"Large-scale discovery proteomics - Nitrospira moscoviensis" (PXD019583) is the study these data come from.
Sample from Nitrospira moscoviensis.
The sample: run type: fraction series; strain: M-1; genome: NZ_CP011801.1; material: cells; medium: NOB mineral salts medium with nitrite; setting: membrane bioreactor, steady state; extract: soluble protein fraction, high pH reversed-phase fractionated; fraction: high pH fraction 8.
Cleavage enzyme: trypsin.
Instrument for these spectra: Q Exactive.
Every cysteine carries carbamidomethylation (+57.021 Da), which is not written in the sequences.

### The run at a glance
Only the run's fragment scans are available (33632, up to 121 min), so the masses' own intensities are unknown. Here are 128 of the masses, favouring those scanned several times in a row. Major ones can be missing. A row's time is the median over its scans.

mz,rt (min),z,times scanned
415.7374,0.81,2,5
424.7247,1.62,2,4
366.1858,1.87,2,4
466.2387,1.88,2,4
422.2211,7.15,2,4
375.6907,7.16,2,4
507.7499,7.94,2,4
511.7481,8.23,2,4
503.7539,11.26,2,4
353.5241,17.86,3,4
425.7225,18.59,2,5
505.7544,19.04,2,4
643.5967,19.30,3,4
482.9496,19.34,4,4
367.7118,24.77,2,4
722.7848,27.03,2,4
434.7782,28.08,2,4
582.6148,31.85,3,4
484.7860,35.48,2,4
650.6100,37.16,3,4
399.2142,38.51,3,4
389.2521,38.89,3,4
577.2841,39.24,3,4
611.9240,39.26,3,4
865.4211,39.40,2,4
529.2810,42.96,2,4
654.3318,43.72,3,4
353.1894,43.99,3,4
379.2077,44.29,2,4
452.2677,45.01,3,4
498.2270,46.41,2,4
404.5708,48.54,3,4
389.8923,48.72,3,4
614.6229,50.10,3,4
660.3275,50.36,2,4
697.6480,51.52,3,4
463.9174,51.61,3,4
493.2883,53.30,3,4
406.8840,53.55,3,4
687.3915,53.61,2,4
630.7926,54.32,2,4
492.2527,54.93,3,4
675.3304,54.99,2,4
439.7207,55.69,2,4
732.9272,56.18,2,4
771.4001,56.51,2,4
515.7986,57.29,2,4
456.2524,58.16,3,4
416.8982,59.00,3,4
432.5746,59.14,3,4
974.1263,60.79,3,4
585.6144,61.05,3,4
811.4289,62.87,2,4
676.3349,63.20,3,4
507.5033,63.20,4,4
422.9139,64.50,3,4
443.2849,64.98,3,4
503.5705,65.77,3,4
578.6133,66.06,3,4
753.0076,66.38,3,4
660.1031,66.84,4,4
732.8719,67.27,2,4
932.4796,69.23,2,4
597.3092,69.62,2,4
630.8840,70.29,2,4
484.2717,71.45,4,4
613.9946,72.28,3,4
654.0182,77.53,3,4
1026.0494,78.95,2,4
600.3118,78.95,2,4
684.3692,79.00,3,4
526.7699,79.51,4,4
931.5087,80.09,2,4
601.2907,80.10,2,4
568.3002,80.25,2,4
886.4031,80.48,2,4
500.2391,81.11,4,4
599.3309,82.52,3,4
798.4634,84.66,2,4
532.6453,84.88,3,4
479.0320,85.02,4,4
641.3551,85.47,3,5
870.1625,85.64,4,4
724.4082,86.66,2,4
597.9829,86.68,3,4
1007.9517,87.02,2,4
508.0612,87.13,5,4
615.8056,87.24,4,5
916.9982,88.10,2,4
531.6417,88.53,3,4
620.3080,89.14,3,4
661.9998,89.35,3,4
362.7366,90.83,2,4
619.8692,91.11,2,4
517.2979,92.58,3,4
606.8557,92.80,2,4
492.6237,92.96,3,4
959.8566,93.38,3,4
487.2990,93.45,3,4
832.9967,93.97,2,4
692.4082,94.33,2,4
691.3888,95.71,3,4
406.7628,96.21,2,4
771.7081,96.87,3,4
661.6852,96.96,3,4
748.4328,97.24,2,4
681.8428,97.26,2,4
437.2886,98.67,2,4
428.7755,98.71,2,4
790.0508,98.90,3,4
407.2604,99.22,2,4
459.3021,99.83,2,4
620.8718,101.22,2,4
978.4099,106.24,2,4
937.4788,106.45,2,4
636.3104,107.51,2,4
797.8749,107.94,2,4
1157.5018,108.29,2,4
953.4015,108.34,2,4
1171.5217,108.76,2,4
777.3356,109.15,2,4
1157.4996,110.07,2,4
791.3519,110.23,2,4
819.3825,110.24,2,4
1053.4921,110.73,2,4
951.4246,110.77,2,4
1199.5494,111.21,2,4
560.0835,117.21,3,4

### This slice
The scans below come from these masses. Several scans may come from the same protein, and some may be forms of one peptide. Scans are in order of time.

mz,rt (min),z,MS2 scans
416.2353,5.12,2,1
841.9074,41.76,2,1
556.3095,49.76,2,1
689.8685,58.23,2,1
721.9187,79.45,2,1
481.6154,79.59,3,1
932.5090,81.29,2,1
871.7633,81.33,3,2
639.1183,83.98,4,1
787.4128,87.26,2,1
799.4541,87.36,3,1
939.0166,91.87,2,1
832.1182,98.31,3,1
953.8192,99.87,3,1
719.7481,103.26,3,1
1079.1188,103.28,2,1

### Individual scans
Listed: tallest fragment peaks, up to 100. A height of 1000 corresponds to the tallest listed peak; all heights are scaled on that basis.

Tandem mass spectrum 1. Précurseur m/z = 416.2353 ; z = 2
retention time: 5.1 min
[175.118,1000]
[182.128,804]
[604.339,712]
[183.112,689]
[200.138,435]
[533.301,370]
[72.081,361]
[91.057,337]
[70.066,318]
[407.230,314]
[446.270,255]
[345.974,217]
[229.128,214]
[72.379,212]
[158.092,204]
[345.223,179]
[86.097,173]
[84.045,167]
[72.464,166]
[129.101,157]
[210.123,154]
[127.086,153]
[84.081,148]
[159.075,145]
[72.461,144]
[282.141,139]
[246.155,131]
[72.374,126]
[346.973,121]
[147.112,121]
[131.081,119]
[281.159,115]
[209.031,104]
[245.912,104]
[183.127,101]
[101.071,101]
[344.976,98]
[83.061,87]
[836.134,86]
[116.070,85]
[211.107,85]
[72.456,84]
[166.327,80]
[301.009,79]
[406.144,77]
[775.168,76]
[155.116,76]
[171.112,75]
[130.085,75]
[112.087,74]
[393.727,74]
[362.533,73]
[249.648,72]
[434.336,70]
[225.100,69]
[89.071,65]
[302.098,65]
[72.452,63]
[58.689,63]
ID: QVASTVAR (99%)
Source protein: aldehyde dehydrogenase (NAD(+)) (NITMOv2_4411, A0A0K2GIL8)
Interpreted peaks: immonium V at 72.08; immonium Q-17 at 84.05; a1 at 101.07; immonium R-17 at 112.09; internal-AS-28 at 131.08; y1-17 at 158.09; internal-AS at 159.08; internal-VA at 171.11; y1 at 175.12; a2 at 200.14; b2-18 at 210.12; b2-17 at 211.11; y2-17 at 229.13; y2 at 246.16; b3-18 at 281.16; b3-17 at 282.14; y3 at 345.22; prec-18^2 at 407.23; y4 at 446.27; y5 at 533.30; y6 at 604.34

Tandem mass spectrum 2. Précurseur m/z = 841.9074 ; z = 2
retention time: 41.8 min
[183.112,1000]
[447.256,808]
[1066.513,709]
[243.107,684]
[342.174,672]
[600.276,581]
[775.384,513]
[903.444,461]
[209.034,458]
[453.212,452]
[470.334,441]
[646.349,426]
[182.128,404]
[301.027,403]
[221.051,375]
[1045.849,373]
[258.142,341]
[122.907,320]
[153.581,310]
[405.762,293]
ID: QVNQFYQEAQTAQK (90%)
Source protein: Putative Heavy metal efflux system, outer membrane lipoprotein (NITMOv2_2614, A0A0K2GEK0)
Interpreted peaks: internal-NQ at 243.11; y2-17 at 258.14; b3 at 342.17; y4 at 447.26; b4-17 at 453.21; b5-17 at 600.28; y6 at 646.35; y7 at 775.38; y8 at 903.44; y9 at 1066.51

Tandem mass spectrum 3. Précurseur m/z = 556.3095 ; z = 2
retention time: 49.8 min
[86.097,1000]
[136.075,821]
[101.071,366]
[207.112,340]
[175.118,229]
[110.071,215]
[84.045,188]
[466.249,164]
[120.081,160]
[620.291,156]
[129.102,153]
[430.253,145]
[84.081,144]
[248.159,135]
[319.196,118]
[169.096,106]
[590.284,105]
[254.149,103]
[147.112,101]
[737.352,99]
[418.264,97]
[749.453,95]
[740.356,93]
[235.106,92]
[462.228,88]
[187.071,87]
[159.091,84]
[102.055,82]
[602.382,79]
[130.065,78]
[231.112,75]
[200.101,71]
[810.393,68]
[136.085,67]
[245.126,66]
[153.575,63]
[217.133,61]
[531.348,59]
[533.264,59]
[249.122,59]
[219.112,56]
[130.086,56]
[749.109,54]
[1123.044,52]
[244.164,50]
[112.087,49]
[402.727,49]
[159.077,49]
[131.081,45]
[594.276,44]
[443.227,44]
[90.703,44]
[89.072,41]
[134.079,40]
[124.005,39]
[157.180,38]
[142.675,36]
ID: YAQFALVATK (99%)
Source protein: 3-oxoacyl-[acyl-carrier-protein] synthase 2 (fabF, A0A0K2GCE9)
Interpreted peaks: immonium Q-17 at 84.05; immonium K-17 at 84.08; immonium L/I at 86.10; immonium Q at 101.07; immonium F at 120.08; y1-18 at 129.10; y1-17 at 130.09; immonium Y at 136.08; y1 at 147.11; internal-AQ at 200.10; a2 at 207.11; internal-FA at 219.11; b2 at 235.11; y2 at 248.16; y3 at 319.20; y4 at 418.26; y8-18^2 at 430.25; y5 at 531.35; y6 at 602.38; y7 at 749.45

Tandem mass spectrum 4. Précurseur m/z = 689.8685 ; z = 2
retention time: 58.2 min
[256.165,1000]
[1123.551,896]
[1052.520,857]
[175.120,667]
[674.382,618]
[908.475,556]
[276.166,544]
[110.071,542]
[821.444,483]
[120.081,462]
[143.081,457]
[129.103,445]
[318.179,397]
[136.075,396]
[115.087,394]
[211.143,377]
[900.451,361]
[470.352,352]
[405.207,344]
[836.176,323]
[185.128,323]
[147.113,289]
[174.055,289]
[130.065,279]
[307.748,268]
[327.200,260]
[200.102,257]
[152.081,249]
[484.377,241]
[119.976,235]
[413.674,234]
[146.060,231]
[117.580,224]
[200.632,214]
ID: AALAGSSFGLVETR (99%)
Source protein: Putative Heavy metal efflux system, outer membrane lipoprotein (NITMOv2_2614, A0A0K2GEK0)
Interpreted peaks: a2 at 115.09; immonium F at 120.08; b2 at 143.08; y1 at 175.12; internal-AL at 185.13; b3 at 256.17; y2 at 276.17; internal-FGL at 318.18; b4 at 327.20; y3 at 405.21; y6 at 674.38; y7 at 821.44; y8 at 908.48; y10 at 1052.52

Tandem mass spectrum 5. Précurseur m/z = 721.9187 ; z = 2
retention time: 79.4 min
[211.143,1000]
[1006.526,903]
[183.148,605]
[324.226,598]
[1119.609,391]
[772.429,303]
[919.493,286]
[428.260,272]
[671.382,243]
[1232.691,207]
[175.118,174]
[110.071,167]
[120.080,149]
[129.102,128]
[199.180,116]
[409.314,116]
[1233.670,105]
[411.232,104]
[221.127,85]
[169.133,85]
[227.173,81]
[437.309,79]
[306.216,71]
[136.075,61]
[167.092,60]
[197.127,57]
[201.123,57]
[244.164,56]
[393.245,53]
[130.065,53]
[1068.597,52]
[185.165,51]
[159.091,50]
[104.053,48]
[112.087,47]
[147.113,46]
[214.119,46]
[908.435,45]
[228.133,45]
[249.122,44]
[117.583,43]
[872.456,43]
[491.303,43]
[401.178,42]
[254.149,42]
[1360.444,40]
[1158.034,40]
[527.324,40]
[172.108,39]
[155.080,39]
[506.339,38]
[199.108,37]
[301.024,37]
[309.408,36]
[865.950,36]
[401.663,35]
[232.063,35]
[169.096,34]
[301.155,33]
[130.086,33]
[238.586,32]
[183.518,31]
ID: LPLISFTGSVPVGR (99%)
Source protein: aldehyde dehydrogenase (NAD(+)) (NITMOv2_4411, A0A0K2GIL8)
Interpreted peaks: immonium R-17 at 112.09; immonium F at 120.08; internal-VP-28 at 169.13; y1 at 175.12; a2 at 183.15; internal-VP at 197.13; internal-LI-28 at 199.18; internal-IS at 201.12; b2 at 211.14; internal-FT-28 at 221.13; internal-LI at 227.17; internal-FT at 249.12; internal-PVG at 254.15; b3-18 at 306.22; b3 at 324.23; a4 at 409.31; y4-17 at 411.23; y4 at 428.26; b4 at 437.31; y5 at 527.32; y7 at 671.38; y8 at 772.43; y9 at 919.49; y10 at 1006.53; y11 at 1119.61; y12 at 1232.69

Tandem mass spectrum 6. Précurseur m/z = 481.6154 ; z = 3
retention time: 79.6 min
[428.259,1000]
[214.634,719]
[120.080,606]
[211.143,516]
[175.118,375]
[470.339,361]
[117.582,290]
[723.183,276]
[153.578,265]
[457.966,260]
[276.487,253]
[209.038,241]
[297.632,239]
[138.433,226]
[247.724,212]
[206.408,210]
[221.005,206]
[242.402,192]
Same neutral mass as scan 5, at another charge and at about the same time. Recurring here: that scan's b2, y1 and y4.
ID: LPLISFTGSVPVGR (60%)
Source protein: aldehyde dehydrogenase (NAD(+)) (NITMOv2_4411, A0A0K2GIL8), if the peptide is right
Interpreted peaks: immonium F at 120.08; y1 at 175.12; b2 at 211.14; y4^2 at 214.63; y4 at 428.26

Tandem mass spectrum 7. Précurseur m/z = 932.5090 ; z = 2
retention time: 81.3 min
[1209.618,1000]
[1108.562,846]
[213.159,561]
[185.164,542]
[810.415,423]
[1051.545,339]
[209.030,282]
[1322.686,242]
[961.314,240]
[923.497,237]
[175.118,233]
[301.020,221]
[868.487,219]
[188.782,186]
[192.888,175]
ID: VILDTLTGGALGSTYQVR (90%)
Source protein: Putative Heavy metal efflux system, outer membrane lipoprotein (NITMOv2_2614, A0A0K2GEK0)
Interpreted peaks: y1 at 175.12; a2 at 185.16; b2 at 213.16; y7 at 810.42; y8 at 923.50; y10 at 1051.55; y11 at 1108.56; y12 at 1209.62; y13 at 1322.69

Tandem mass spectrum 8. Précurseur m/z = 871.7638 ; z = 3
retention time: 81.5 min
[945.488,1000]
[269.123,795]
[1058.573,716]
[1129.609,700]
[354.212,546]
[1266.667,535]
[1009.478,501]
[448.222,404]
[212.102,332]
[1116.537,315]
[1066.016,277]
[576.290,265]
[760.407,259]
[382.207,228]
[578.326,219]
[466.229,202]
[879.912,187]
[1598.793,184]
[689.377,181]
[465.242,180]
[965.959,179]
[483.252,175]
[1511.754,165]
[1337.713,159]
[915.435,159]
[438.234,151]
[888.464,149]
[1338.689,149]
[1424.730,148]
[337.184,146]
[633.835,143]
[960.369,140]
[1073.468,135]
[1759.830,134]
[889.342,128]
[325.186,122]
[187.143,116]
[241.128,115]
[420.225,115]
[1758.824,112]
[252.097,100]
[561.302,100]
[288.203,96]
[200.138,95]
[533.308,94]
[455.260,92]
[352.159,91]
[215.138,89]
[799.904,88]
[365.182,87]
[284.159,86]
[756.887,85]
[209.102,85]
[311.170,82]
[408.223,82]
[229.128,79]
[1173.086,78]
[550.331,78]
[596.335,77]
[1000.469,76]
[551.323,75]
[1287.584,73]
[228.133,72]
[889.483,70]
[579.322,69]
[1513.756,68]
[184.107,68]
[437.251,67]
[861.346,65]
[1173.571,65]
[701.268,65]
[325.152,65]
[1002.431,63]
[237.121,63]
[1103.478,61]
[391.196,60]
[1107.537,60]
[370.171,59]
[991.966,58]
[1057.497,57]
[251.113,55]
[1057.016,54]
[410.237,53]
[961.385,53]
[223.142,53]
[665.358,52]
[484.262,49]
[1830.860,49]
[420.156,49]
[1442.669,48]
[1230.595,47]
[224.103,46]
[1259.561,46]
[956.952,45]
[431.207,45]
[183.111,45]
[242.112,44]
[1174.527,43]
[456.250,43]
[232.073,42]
ID: GPNLTISTACSSSAHALGQALQCIR (99%)
Source protein: 3-oxoacyl-[acyl-carrier-protein] synthase 2 (fabF, A0A0K2GCE9)
Interpreted peaks: internal-PN-28 at 184.11; internal-LT-28 at 187.14; internal-NL-28 at 200.14; internal-AH at 209.10; internal-PN at 212.10; internal-LT at 215.14; internal-NL at 228.13; internal-AC at 232.07; a3 at 241.13; b3-18 at 251.11; b3-17 at 252.10; b3 at 269.12; y2 at 288.20; internal-PNL at 325.19; a4 at 354.21; b4-17 at 365.18; b4 at 382.21; internal-STAC at 420.16; y3-17 at 431.21; a5 at 455.26; b5-18 at 465.24; b5-17 at 466.23; b5 at 483.25; y4 at 576.29; b6-18 at 578.33; b6 at 596.34; y11^2 at 633.84; b7-18 at 665.36; y5 at 689.38; y6 at 760.41; y15^2 at 799.90; y16^2 at 879.91; y7 at 888.46; y17^2 at 915.44; y8 at 945.49; y18-18^2 at 956.95; y18^2 at 965.96; y19-18^2 at 1000.47; y19^2 at 1009.48; y20-18^2 at 1057.02; y20-17^2 at 1057.50; y9 at 1058.57; y20^2 at 1066.02; y21-18^2 at 1107.54; y21^2 at 1116.54; y10 at 1129.61; y22^2 at 1173.09; b13-17 at 1259.56; y11 at 1266.67; y12 at 1337.71; y13 at 1424.73; y14 at 1511.75; y15 at 1598.79; y16 at 1758.82; y16 13C at 1759.83

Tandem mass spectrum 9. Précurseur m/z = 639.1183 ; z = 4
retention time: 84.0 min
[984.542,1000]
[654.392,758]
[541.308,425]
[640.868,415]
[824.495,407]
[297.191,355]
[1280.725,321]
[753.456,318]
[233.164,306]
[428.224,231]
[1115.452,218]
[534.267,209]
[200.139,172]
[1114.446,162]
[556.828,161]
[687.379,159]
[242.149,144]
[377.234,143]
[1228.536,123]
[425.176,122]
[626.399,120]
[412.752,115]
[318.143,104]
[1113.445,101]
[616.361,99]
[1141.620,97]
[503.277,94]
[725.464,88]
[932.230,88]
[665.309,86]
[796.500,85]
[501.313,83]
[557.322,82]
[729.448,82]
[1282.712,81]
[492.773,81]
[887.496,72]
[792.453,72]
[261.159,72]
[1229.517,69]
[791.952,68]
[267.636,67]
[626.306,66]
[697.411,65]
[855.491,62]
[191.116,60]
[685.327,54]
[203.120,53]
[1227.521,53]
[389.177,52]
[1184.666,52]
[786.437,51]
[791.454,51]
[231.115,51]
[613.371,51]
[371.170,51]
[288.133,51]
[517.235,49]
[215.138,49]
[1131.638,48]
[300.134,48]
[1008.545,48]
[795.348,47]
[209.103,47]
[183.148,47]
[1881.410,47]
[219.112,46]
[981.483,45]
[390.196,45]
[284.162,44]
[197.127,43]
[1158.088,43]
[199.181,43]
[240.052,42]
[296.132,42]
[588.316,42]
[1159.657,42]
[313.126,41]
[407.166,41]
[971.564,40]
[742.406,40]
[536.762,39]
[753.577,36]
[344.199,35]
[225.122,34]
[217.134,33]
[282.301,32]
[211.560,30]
ID: RVGDLIVAFSTIPAKPTVGENVLR isolated at M+1 (99%)
Source protein: YtkA-like domain-containing protein (NITMOv2_2910, A0A0K2GED3)
Interpreted peaks: internal-AF-28 at 191.12; internal-TI-18 at 197.13; internal-AK at 200.14; internal-TI at 215.14; internal-AF at 219.11; internal-PAK at 297.19; y6^2 at 344.20; b7^2 at 377.23; b8^2 at 412.75; b4 at 428.22; y9^2 at 492.77; y4 at 501.31; b5 at 541.31; y10^2 at 556.83; a6 at 626.40; y12^2 at 640.87; b6 at 654.39; y6 at 687.38; y13^2 at 697.41; a7 at 725.46; b7 at 753.46; y7 at 786.44; y15^2 at 791.45; y15^2 13C at 791.95; y15^2 13C2 at 792.45; a8 at 796.50; b8 at 824.50; y8 at 887.50; b9 at 971.56; y9 at 984.54; b11-18 at 1141.62; b11 at 1159.66; y12 at 1280.73

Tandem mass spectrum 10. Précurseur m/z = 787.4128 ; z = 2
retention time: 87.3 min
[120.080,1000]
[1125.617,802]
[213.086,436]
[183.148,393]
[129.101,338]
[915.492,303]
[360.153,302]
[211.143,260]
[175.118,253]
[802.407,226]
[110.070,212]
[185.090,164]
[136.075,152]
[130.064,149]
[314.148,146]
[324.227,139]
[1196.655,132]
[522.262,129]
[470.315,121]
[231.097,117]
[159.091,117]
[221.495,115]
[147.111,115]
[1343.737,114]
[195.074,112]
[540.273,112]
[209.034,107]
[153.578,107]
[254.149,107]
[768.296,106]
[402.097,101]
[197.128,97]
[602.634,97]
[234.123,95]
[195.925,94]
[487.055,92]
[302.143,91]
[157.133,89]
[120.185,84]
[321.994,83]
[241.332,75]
ID: ETFAPILYVTTYR (99%)
Source protein: aldehyde dehydrogenase (NAD(+)) (NITMOv2_4411, A0A0K2GIL8)
Interpreted peaks: immonium F at 120.08; immonium Y at 136.08; y1 at 175.12; internal-PI-28 at 183.15; internal-PI at 211.14; b2-18 at 213.09; b2 at 231.10; internal-PIL at 324.23; b3-18 at 360.15; y4-18 at 522.26; y4 at 540.27; y6 at 802.41; y7 at 915.49; y9 at 1125.62; y10 at 1196.66; y11 at 1343.74

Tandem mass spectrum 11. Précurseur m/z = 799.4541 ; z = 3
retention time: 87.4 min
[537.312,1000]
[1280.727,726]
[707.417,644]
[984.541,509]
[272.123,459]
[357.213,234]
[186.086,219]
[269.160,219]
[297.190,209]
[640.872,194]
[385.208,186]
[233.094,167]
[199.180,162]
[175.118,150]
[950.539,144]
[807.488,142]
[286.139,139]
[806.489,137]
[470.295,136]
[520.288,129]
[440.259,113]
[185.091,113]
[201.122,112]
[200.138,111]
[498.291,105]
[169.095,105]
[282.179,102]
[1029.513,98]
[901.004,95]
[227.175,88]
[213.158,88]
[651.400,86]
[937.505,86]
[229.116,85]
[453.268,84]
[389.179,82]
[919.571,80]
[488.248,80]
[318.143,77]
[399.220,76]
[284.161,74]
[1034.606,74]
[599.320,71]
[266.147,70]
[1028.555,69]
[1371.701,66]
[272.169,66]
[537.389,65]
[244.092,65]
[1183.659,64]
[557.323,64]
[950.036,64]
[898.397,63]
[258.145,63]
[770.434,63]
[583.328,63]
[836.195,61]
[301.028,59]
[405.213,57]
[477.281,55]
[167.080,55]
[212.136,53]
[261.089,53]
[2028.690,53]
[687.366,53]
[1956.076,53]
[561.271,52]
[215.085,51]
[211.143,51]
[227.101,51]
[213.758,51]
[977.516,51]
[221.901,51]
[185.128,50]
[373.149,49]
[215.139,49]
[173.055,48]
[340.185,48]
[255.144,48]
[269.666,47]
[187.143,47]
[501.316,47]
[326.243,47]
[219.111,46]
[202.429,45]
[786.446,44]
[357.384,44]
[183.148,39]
ID: VGDLIVAFSTIPAKPTVGENVLR (90%)
Source protein: YtkA-like domain-containing protein (NITMOv2_2910, A0A0K2GED3)
Interpreted peaks: y1 at 175.12; internal-TVG at 258.15; b3 at 272.12; internal-IPA at 282.18; internal-GDL at 286.14; internal-PAK at 297.19; internal-LIV at 326.24; a4 at 357.21; b4 at 385.21; internal-GDLI at 399.22; internal-VAFS at 405.21; a5 at 470.30; b5 at 498.29; y4 at 501.32; y11-18^2 at 583.33; y12^2 at 640.87; y6 at 687.37; y7 at 786.45; y18^2 at 950.04; y18^2 13C at 950.54; y9 at 984.54; y11 at 1183.66; y12 at 1280.73
Probable second peptide in the scan: EMANDNKLLGQFDLVGIPPAPR (3+), giving b2 at 261.09; y2 at 272.17; y4 at 440.26; y5 at 537.31; y7 at 707.42; y8 at 806.49; y9 at 919.57

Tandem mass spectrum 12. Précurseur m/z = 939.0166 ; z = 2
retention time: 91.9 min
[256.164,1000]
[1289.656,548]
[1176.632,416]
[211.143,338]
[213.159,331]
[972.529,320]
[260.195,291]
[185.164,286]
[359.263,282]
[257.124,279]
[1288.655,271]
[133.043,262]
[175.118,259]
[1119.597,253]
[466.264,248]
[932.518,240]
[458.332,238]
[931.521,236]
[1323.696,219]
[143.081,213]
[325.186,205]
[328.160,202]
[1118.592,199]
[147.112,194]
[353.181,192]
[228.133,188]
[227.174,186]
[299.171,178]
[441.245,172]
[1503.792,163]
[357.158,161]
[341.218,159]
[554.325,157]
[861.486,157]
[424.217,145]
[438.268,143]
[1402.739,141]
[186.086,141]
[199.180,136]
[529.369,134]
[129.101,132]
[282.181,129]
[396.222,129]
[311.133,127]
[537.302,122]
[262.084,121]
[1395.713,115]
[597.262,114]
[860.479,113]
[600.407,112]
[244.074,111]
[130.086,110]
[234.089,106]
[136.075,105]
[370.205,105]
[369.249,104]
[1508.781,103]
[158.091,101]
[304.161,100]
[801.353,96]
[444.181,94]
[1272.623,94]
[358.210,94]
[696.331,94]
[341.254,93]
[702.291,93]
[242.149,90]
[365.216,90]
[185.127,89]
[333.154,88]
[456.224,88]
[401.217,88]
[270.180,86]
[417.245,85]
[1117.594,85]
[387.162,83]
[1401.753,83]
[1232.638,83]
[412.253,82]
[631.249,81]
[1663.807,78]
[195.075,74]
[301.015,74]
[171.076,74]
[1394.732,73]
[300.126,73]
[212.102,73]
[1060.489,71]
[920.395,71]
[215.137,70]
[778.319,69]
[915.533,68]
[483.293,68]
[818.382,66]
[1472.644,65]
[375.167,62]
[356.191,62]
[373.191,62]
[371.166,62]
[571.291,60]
ID: AALLNAFGFGSNNAAVVLK (99%)
Source protein: 3-oxoacyl-[acyl-carrier-protein] synthase 2 (fabF, A0A0K2GCE9)
Interpreted peaks: y1-18 at 129.10; y1-17 at 130.09; b2 at 143.08; y1 at 147.11; internal-AAV at 242.15; b3 at 256.16; internal-NAA at 257.12; y2 at 260.20; internal-AVV at 270.18; internal-LNA at 299.17; internal-NAF at 333.15; internal-LLN at 341.22; y3-18 at 341.25; internal-NAAV at 356.19; y3 at 359.26; b4 at 369.25; internal-NNAA at 371.17; internal-SNNA at 387.16; internal-ALLN at 412.25; y4 at 458.33; b5-17 at 466.26; b5 at 483.29; y5 at 529.37; b6-17 at 537.30; b6 at 554.33; y6 at 600.41; y9 at 915.53; y10 at 972.53; y11 at 1119.60; y12 at 1176.63; y13 at 1323.70; y14 at 1394.73; y15 at 1508.78
Probable second peptide in the scan: LVCTLGNWATQTLLER (2+), giving y1 at 175.12; b2 at 213.16; y2 at 304.16; b3 at 373.19; y3 at 417.25; y7 at 860.48; y8 at 931.52; y9 at 1117.59; y11 at 1288.66

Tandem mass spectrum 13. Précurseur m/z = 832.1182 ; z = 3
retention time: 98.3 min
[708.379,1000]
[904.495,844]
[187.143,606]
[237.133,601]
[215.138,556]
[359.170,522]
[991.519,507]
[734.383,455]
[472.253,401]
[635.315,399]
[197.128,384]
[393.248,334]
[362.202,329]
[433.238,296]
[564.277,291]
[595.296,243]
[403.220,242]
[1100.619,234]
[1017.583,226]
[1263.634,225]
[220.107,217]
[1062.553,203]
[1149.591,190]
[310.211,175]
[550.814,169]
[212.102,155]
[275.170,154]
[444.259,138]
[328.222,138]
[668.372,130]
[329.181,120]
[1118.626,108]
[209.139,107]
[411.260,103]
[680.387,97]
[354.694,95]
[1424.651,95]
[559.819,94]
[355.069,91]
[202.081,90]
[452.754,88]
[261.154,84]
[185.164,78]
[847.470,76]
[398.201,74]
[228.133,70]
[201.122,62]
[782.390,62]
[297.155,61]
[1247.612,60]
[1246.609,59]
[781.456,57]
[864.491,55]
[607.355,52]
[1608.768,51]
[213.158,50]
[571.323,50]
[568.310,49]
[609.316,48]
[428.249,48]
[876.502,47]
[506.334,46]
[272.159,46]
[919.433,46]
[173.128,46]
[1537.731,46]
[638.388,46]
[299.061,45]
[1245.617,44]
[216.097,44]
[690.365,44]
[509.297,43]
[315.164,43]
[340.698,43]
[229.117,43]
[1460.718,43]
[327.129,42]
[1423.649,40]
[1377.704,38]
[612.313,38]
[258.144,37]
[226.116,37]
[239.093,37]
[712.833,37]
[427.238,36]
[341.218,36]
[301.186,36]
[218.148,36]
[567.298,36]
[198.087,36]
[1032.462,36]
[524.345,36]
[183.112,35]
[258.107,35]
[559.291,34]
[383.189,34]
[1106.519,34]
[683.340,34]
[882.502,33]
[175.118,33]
ID: VHPNFIPVITLNSASGIVAMASGAK (99%)
Source protein: 3-oxoacyl-[acyl-carrier-protein] synthase 2 (fabF, A0A0K2GCE9)
Interpreted peaks: internal-VI-28 at 185.16; internal-IT-28 at 187.14; internal-PV at 197.13; internal-ASG-18 at 198.09; y2-17 at 201.12; internal-NS at 202.08; a2 at 209.14; internal-PN at 212.10; internal-VI at 213.16; internal-IT at 215.14; internal-ASG at 216.10; y2 at 218.15; internal-LN at 228.13; b2 at 237.13; y3-17 at 258.14; y3 at 275.17; internal-LNS-18 at 297.16; internal-IPV at 310.21; internal-LNS at 315.16; internal-ITL at 328.22; internal-TLN at 329.18; internal-GIVA at 341.22; b6^2 at 354.69; internal-PNF at 359.17; y4 at 362.20; b7^2 at 403.22; internal-PVIT at 411.26; y5 at 433.24; b8^2 at 452.75; internal-PNFI at 472.25; b9^2 at 509.30; internal-PVITL at 524.35; b10-18^2 at 550.81; b10^2 at 559.82; y6 at 564.28; a5 at 567.30; b5 at 595.30; b11-18^2 at 607.36; y7 at 635.32; internal-PVITLN at 638.39; internal-PNFIPV at 668.37; a6 at 680.39; b6-18 at 690.37; b6 at 708.38; y8 at 734.38; y9 at 847.47; a8 at 876.50; b8 at 904.50; y11 at 991.52; b9 at 1017.58; y12 at 1062.55; b10-18 at 1100.62; b10 at 1118.63; y13 at 1149.59; y14-18 at 1245.62; y14-17 at 1246.61; y14-17 13C at 1247.61; y14 at 1263.63

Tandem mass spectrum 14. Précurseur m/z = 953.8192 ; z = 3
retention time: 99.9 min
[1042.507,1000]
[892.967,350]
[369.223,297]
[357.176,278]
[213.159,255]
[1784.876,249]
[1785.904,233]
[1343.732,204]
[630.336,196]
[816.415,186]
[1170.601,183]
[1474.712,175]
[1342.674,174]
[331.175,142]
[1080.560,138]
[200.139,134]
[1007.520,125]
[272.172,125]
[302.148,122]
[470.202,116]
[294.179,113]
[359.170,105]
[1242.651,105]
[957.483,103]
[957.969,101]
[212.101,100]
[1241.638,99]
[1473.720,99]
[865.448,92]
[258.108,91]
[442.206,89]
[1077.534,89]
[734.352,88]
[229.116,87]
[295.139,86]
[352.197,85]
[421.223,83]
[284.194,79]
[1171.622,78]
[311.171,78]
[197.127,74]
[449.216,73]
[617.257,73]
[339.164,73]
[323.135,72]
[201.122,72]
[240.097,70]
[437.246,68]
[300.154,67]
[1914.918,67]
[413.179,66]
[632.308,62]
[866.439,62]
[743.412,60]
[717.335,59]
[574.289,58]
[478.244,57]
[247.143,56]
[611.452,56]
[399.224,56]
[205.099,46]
ID: VLEGPGFFVEPTIMTAKPEWPVMQR (99%)
Source protein: aldehyde dehydrogenase (NAD(+)) (NITMOv2_4411, A0A0K2GIL8)
Interpreted peaks: internal-GPG at 212.10; b2 at 213.16; internal-LEG at 300.15; internal-PGF at 302.15; internal-GPGF at 359.17; b4 at 399.22; internal-PEW at 413.18; internal-PGFF at 449.22; y5 at 630.34; y6 at 816.42; y15^2 at 892.97; y16^2 at 957.48; y8 at 1042.51; y18^2 at 1080.56; y9 at 1170.60; y10 at 1241.64; y10 13C at 1242.65; y11 at 1342.67; y12 at 1473.72; y12 13C at 1474.71; y15 at 1784.88

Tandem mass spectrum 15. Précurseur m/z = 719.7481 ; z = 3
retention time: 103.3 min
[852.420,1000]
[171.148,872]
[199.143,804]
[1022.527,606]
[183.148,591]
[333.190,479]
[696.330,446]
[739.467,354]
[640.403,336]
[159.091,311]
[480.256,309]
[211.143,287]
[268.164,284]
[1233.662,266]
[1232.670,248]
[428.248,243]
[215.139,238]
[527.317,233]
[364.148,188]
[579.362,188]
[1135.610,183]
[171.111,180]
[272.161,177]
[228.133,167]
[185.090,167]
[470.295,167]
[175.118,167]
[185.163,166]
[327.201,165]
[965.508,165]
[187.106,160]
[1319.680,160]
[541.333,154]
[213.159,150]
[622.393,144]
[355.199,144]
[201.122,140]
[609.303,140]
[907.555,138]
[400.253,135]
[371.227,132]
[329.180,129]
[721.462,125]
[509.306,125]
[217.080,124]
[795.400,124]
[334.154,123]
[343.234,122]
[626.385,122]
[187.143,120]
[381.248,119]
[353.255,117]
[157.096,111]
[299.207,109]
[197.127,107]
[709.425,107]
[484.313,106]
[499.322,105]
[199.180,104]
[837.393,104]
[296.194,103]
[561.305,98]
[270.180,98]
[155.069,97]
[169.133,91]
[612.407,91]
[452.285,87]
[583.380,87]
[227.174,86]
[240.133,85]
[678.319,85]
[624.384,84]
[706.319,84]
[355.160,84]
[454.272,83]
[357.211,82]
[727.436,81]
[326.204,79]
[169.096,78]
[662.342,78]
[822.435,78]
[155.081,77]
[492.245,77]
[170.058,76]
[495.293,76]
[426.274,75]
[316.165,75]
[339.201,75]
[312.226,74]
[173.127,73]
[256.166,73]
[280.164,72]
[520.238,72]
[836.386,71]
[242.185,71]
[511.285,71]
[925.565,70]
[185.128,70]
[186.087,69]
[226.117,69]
ID: VVITGLGVVSPIGIGVSEFWK (99%)
Source protein: 3-oxoacyl-[acyl-carrier-protein] synthase 2 (fabF, A0A0K2GCE9)
Interpreted peaks: internal-GV at 157.10; immonium W at 159.09; internal-VS-18 at 169.10; internal-GL at 171.11; a2 at 171.15; internal-PI-28 at 183.15; internal-SP at 185.09; internal-VI-28 at 185.16; internal-VS at 187.11; internal-IT-28 at 187.14; internal-IT-18 at 197.13; b2 at 199.14; internal-PI at 211.14; internal-VI at 213.16; internal-IT at 215.14; internal-SE at 217.08; internal-GLG at 228.13; internal-GVV at 256.17; internal-PIG at 268.16; internal-LGV at 270.18; internal-ITG at 272.16; b3 at 312.23; y2-17 at 316.17; internal-GLGV at 327.20; internal-TGLG at 329.18; y2 at 333.19; internal-FW at 334.15; internal-SPIG at 355.20; internal-IGVS at 357.21; internal-SEF at 364.15; internal-VITG at 371.23; internal-PIGI at 381.25; b5-18 at 452.29; b5 at 470.30; y3 at 480.26; b6 at 583.38; y4 at 609.30; a7 at 612.41; b7-18 at 622.39; b7 at 640.40; y5-18 at 678.32; y5 at 696.33; b8-18 at 721.46; b8 at 739.47; y6 at 795.40; y7 at 852.42; b10-18 at 907.56; b10 at 925.57; y8 at 965.51; y9 at 1022.53; y10 at 1135.61; y11 at 1232.67; y12 at 1319.68

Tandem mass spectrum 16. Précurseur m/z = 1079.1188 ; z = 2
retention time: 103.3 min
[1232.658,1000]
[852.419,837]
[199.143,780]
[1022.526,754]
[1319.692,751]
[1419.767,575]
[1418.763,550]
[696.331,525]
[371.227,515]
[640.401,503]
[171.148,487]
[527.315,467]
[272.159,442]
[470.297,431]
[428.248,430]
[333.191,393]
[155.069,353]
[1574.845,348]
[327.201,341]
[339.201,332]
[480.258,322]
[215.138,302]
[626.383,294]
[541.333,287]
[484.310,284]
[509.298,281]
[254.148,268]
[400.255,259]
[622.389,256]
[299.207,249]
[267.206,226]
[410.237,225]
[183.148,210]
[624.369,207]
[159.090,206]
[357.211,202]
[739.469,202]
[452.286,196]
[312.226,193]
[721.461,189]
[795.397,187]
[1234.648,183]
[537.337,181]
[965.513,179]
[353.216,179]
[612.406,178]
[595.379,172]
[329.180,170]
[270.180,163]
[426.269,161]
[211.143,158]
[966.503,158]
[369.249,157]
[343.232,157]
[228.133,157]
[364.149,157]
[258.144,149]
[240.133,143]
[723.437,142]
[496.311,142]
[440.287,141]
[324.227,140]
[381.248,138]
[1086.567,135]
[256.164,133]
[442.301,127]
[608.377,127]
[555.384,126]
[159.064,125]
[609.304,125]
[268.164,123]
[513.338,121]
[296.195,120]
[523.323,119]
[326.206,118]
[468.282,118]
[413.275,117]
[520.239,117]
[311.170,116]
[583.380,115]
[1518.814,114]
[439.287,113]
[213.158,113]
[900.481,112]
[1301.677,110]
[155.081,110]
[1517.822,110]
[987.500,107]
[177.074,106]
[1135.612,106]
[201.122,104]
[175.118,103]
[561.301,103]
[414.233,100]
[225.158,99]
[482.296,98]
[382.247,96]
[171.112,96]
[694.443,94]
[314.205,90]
Same neutral mass as scan 15, in a different charge state and at about the same time. The peaks in common include scan 15's y5, y6, y7, y8, y9, y10, y11 and y12.
ID: VVITGLGVVSPIGIGVSEFWK (99%)
Source protein: 3-oxoacyl-[acyl-carrier-protein] synthase 2 (fabF, A0A0K2GCE9)
Interpreted peaks: immonium W at 159.09; internal-GL at 171.11; a2 at 171.15; internal-PI-28 at 183.15; b2 at 199.14; internal-PI at 211.14; internal-VI at 213.16; internal-IT at 215.14; internal-GLG at 228.13; internal-ITG-18 at 254.15; internal-GVV at 256.16; internal-PIG at 268.16; internal-LGV at 270.18; internal-ITG at 272.16; internal-VIT-18 at 296.20; b3 at 312.23; internal-VIT at 314.21; internal-GLGV at 327.20; internal-TGLG at 329.18; y2 at 333.19; internal-IGVS at 357.21; internal-SEF at 364.15; internal-LGVV at 369.25; internal-VITG at 371.23; internal-PIGI at 381.25; b4 at 413.28; a5 at 442.30; b5-18 at 452.29; b5 at 470.30; y3 at 480.26; internal-PIGIGV at 537.34; a6 at 555.38; b6 at 583.38; y4 at 609.30; a7 at 612.41; b7-18 at 622.39; b7 at 640.40; y5 at 696.33; b8-18 at 721.46; b8 at 739.47; y6 at 795.40; y7 at 852.42; y8 at 965.51; y9 at 1022.53; y10 at 1135.61; y11 at 1232.66; y12-18 at 1301.68; y12 at 1319.69; y13 at 1418.76; y13 13C at 1419.77; y14 at 1517.82; y14 13C at 1518.81; y15 at 1574.85

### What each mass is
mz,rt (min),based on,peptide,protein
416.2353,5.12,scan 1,QVASTVAR,aldehyde dehydrogenase (NAD(+)) (A0A0K2GIL8)
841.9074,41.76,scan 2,QVNQFYQEAQTAQK,"Putative Heavy metal efflux system, outer membrane lipoprotein (A0A0K2GEK0)"
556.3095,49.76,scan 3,YAQFALVATK,fabF
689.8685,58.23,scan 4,AALAGSSFGLVETR,"Putative Heavy metal efflux system, outer membrane lipoprotein (A0A0K2GEK0)"
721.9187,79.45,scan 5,LPLISFTGSVPVGR,aldehyde dehydrogenase (NAD(+)) (A0A0K2GIL8)
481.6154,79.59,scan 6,LPLISFTGSVPVGR (uncertain),"aldehyde dehydrogenase (NAD(+)) (A0A0K2GIL8), if the peptide is right"
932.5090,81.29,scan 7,VILDTLTGGALGSTYQVR,"Putative Heavy metal efflux system, outer membrane lipoprotein (A0A0K2GEK0)"
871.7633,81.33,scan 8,GPNLTISTACSSSAHALGQALQCIR,fabF
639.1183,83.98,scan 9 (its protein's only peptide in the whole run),RVGDLIVAFSTIPAKPTVGENVLR isolated at M+1,YtkA-like domain-containing protein (A0A0K2GED3) (rests on one peptide)
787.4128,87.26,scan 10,ETFAPILYVTTYR,aldehyde dehydrogenase (NAD(+)) (A0A0K2GIL8)
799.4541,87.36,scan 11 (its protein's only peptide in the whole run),VGDLIVAFSTIPAKPTVGENVLR,YtkA-like domain-containing protein (A0A0K2GED3) (rests on one peptide)
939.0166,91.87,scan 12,AALLNAFGFGSNNAAVVLK,fabF
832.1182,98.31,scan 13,VHPNFIPVITLNSASGIVAMASGAK,fabF
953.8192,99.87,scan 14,VLEGPGFFVEPTIMTAKPEWPVMQR,aldehyde dehydrogenase (NAD(+)) (A0A0K2GIL8)
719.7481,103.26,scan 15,VVITGLGVVSPIGIGVSEFWK,fabF
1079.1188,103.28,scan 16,VVITGLGVVSPIGIGVSEFWK,fabF

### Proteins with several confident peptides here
- Scans 1, 5, 10 and 14: 4 peptides of aldehyde dehydrogenase (NAD(+)) (NITMOv2_4411, A0A0K2GIL8). These scans cover residues 236-257 and 370-407 of its 508 residues. Scan 6 may belong here too.
- Scans 2, 4 and 7: 3 peptides of Putative Heavy metal efflux system, outer membrane lipoprotein (NITMOv2_2614, A0A0K2GEK0). These scans cover residues 126-139, 217-234 and 342-355 of its 425 residues.
- Scans 3, 8, 12, 13, 15 and 16: 5 peptides of 3-oxoacyl-[acyl-carrier-protein] synthase 2 (fabF, A0A0K2GCE9). These scans cover residues 5-25, 76-85, 133-182 and 396-414 of its 418 residues.
- Scans 9 and 11: 2 peptides of YtkA-like domain-containing protein (NITMOv2_2910, A0A0K2GED3). These scans cover residues 63-86 of its 162 residues.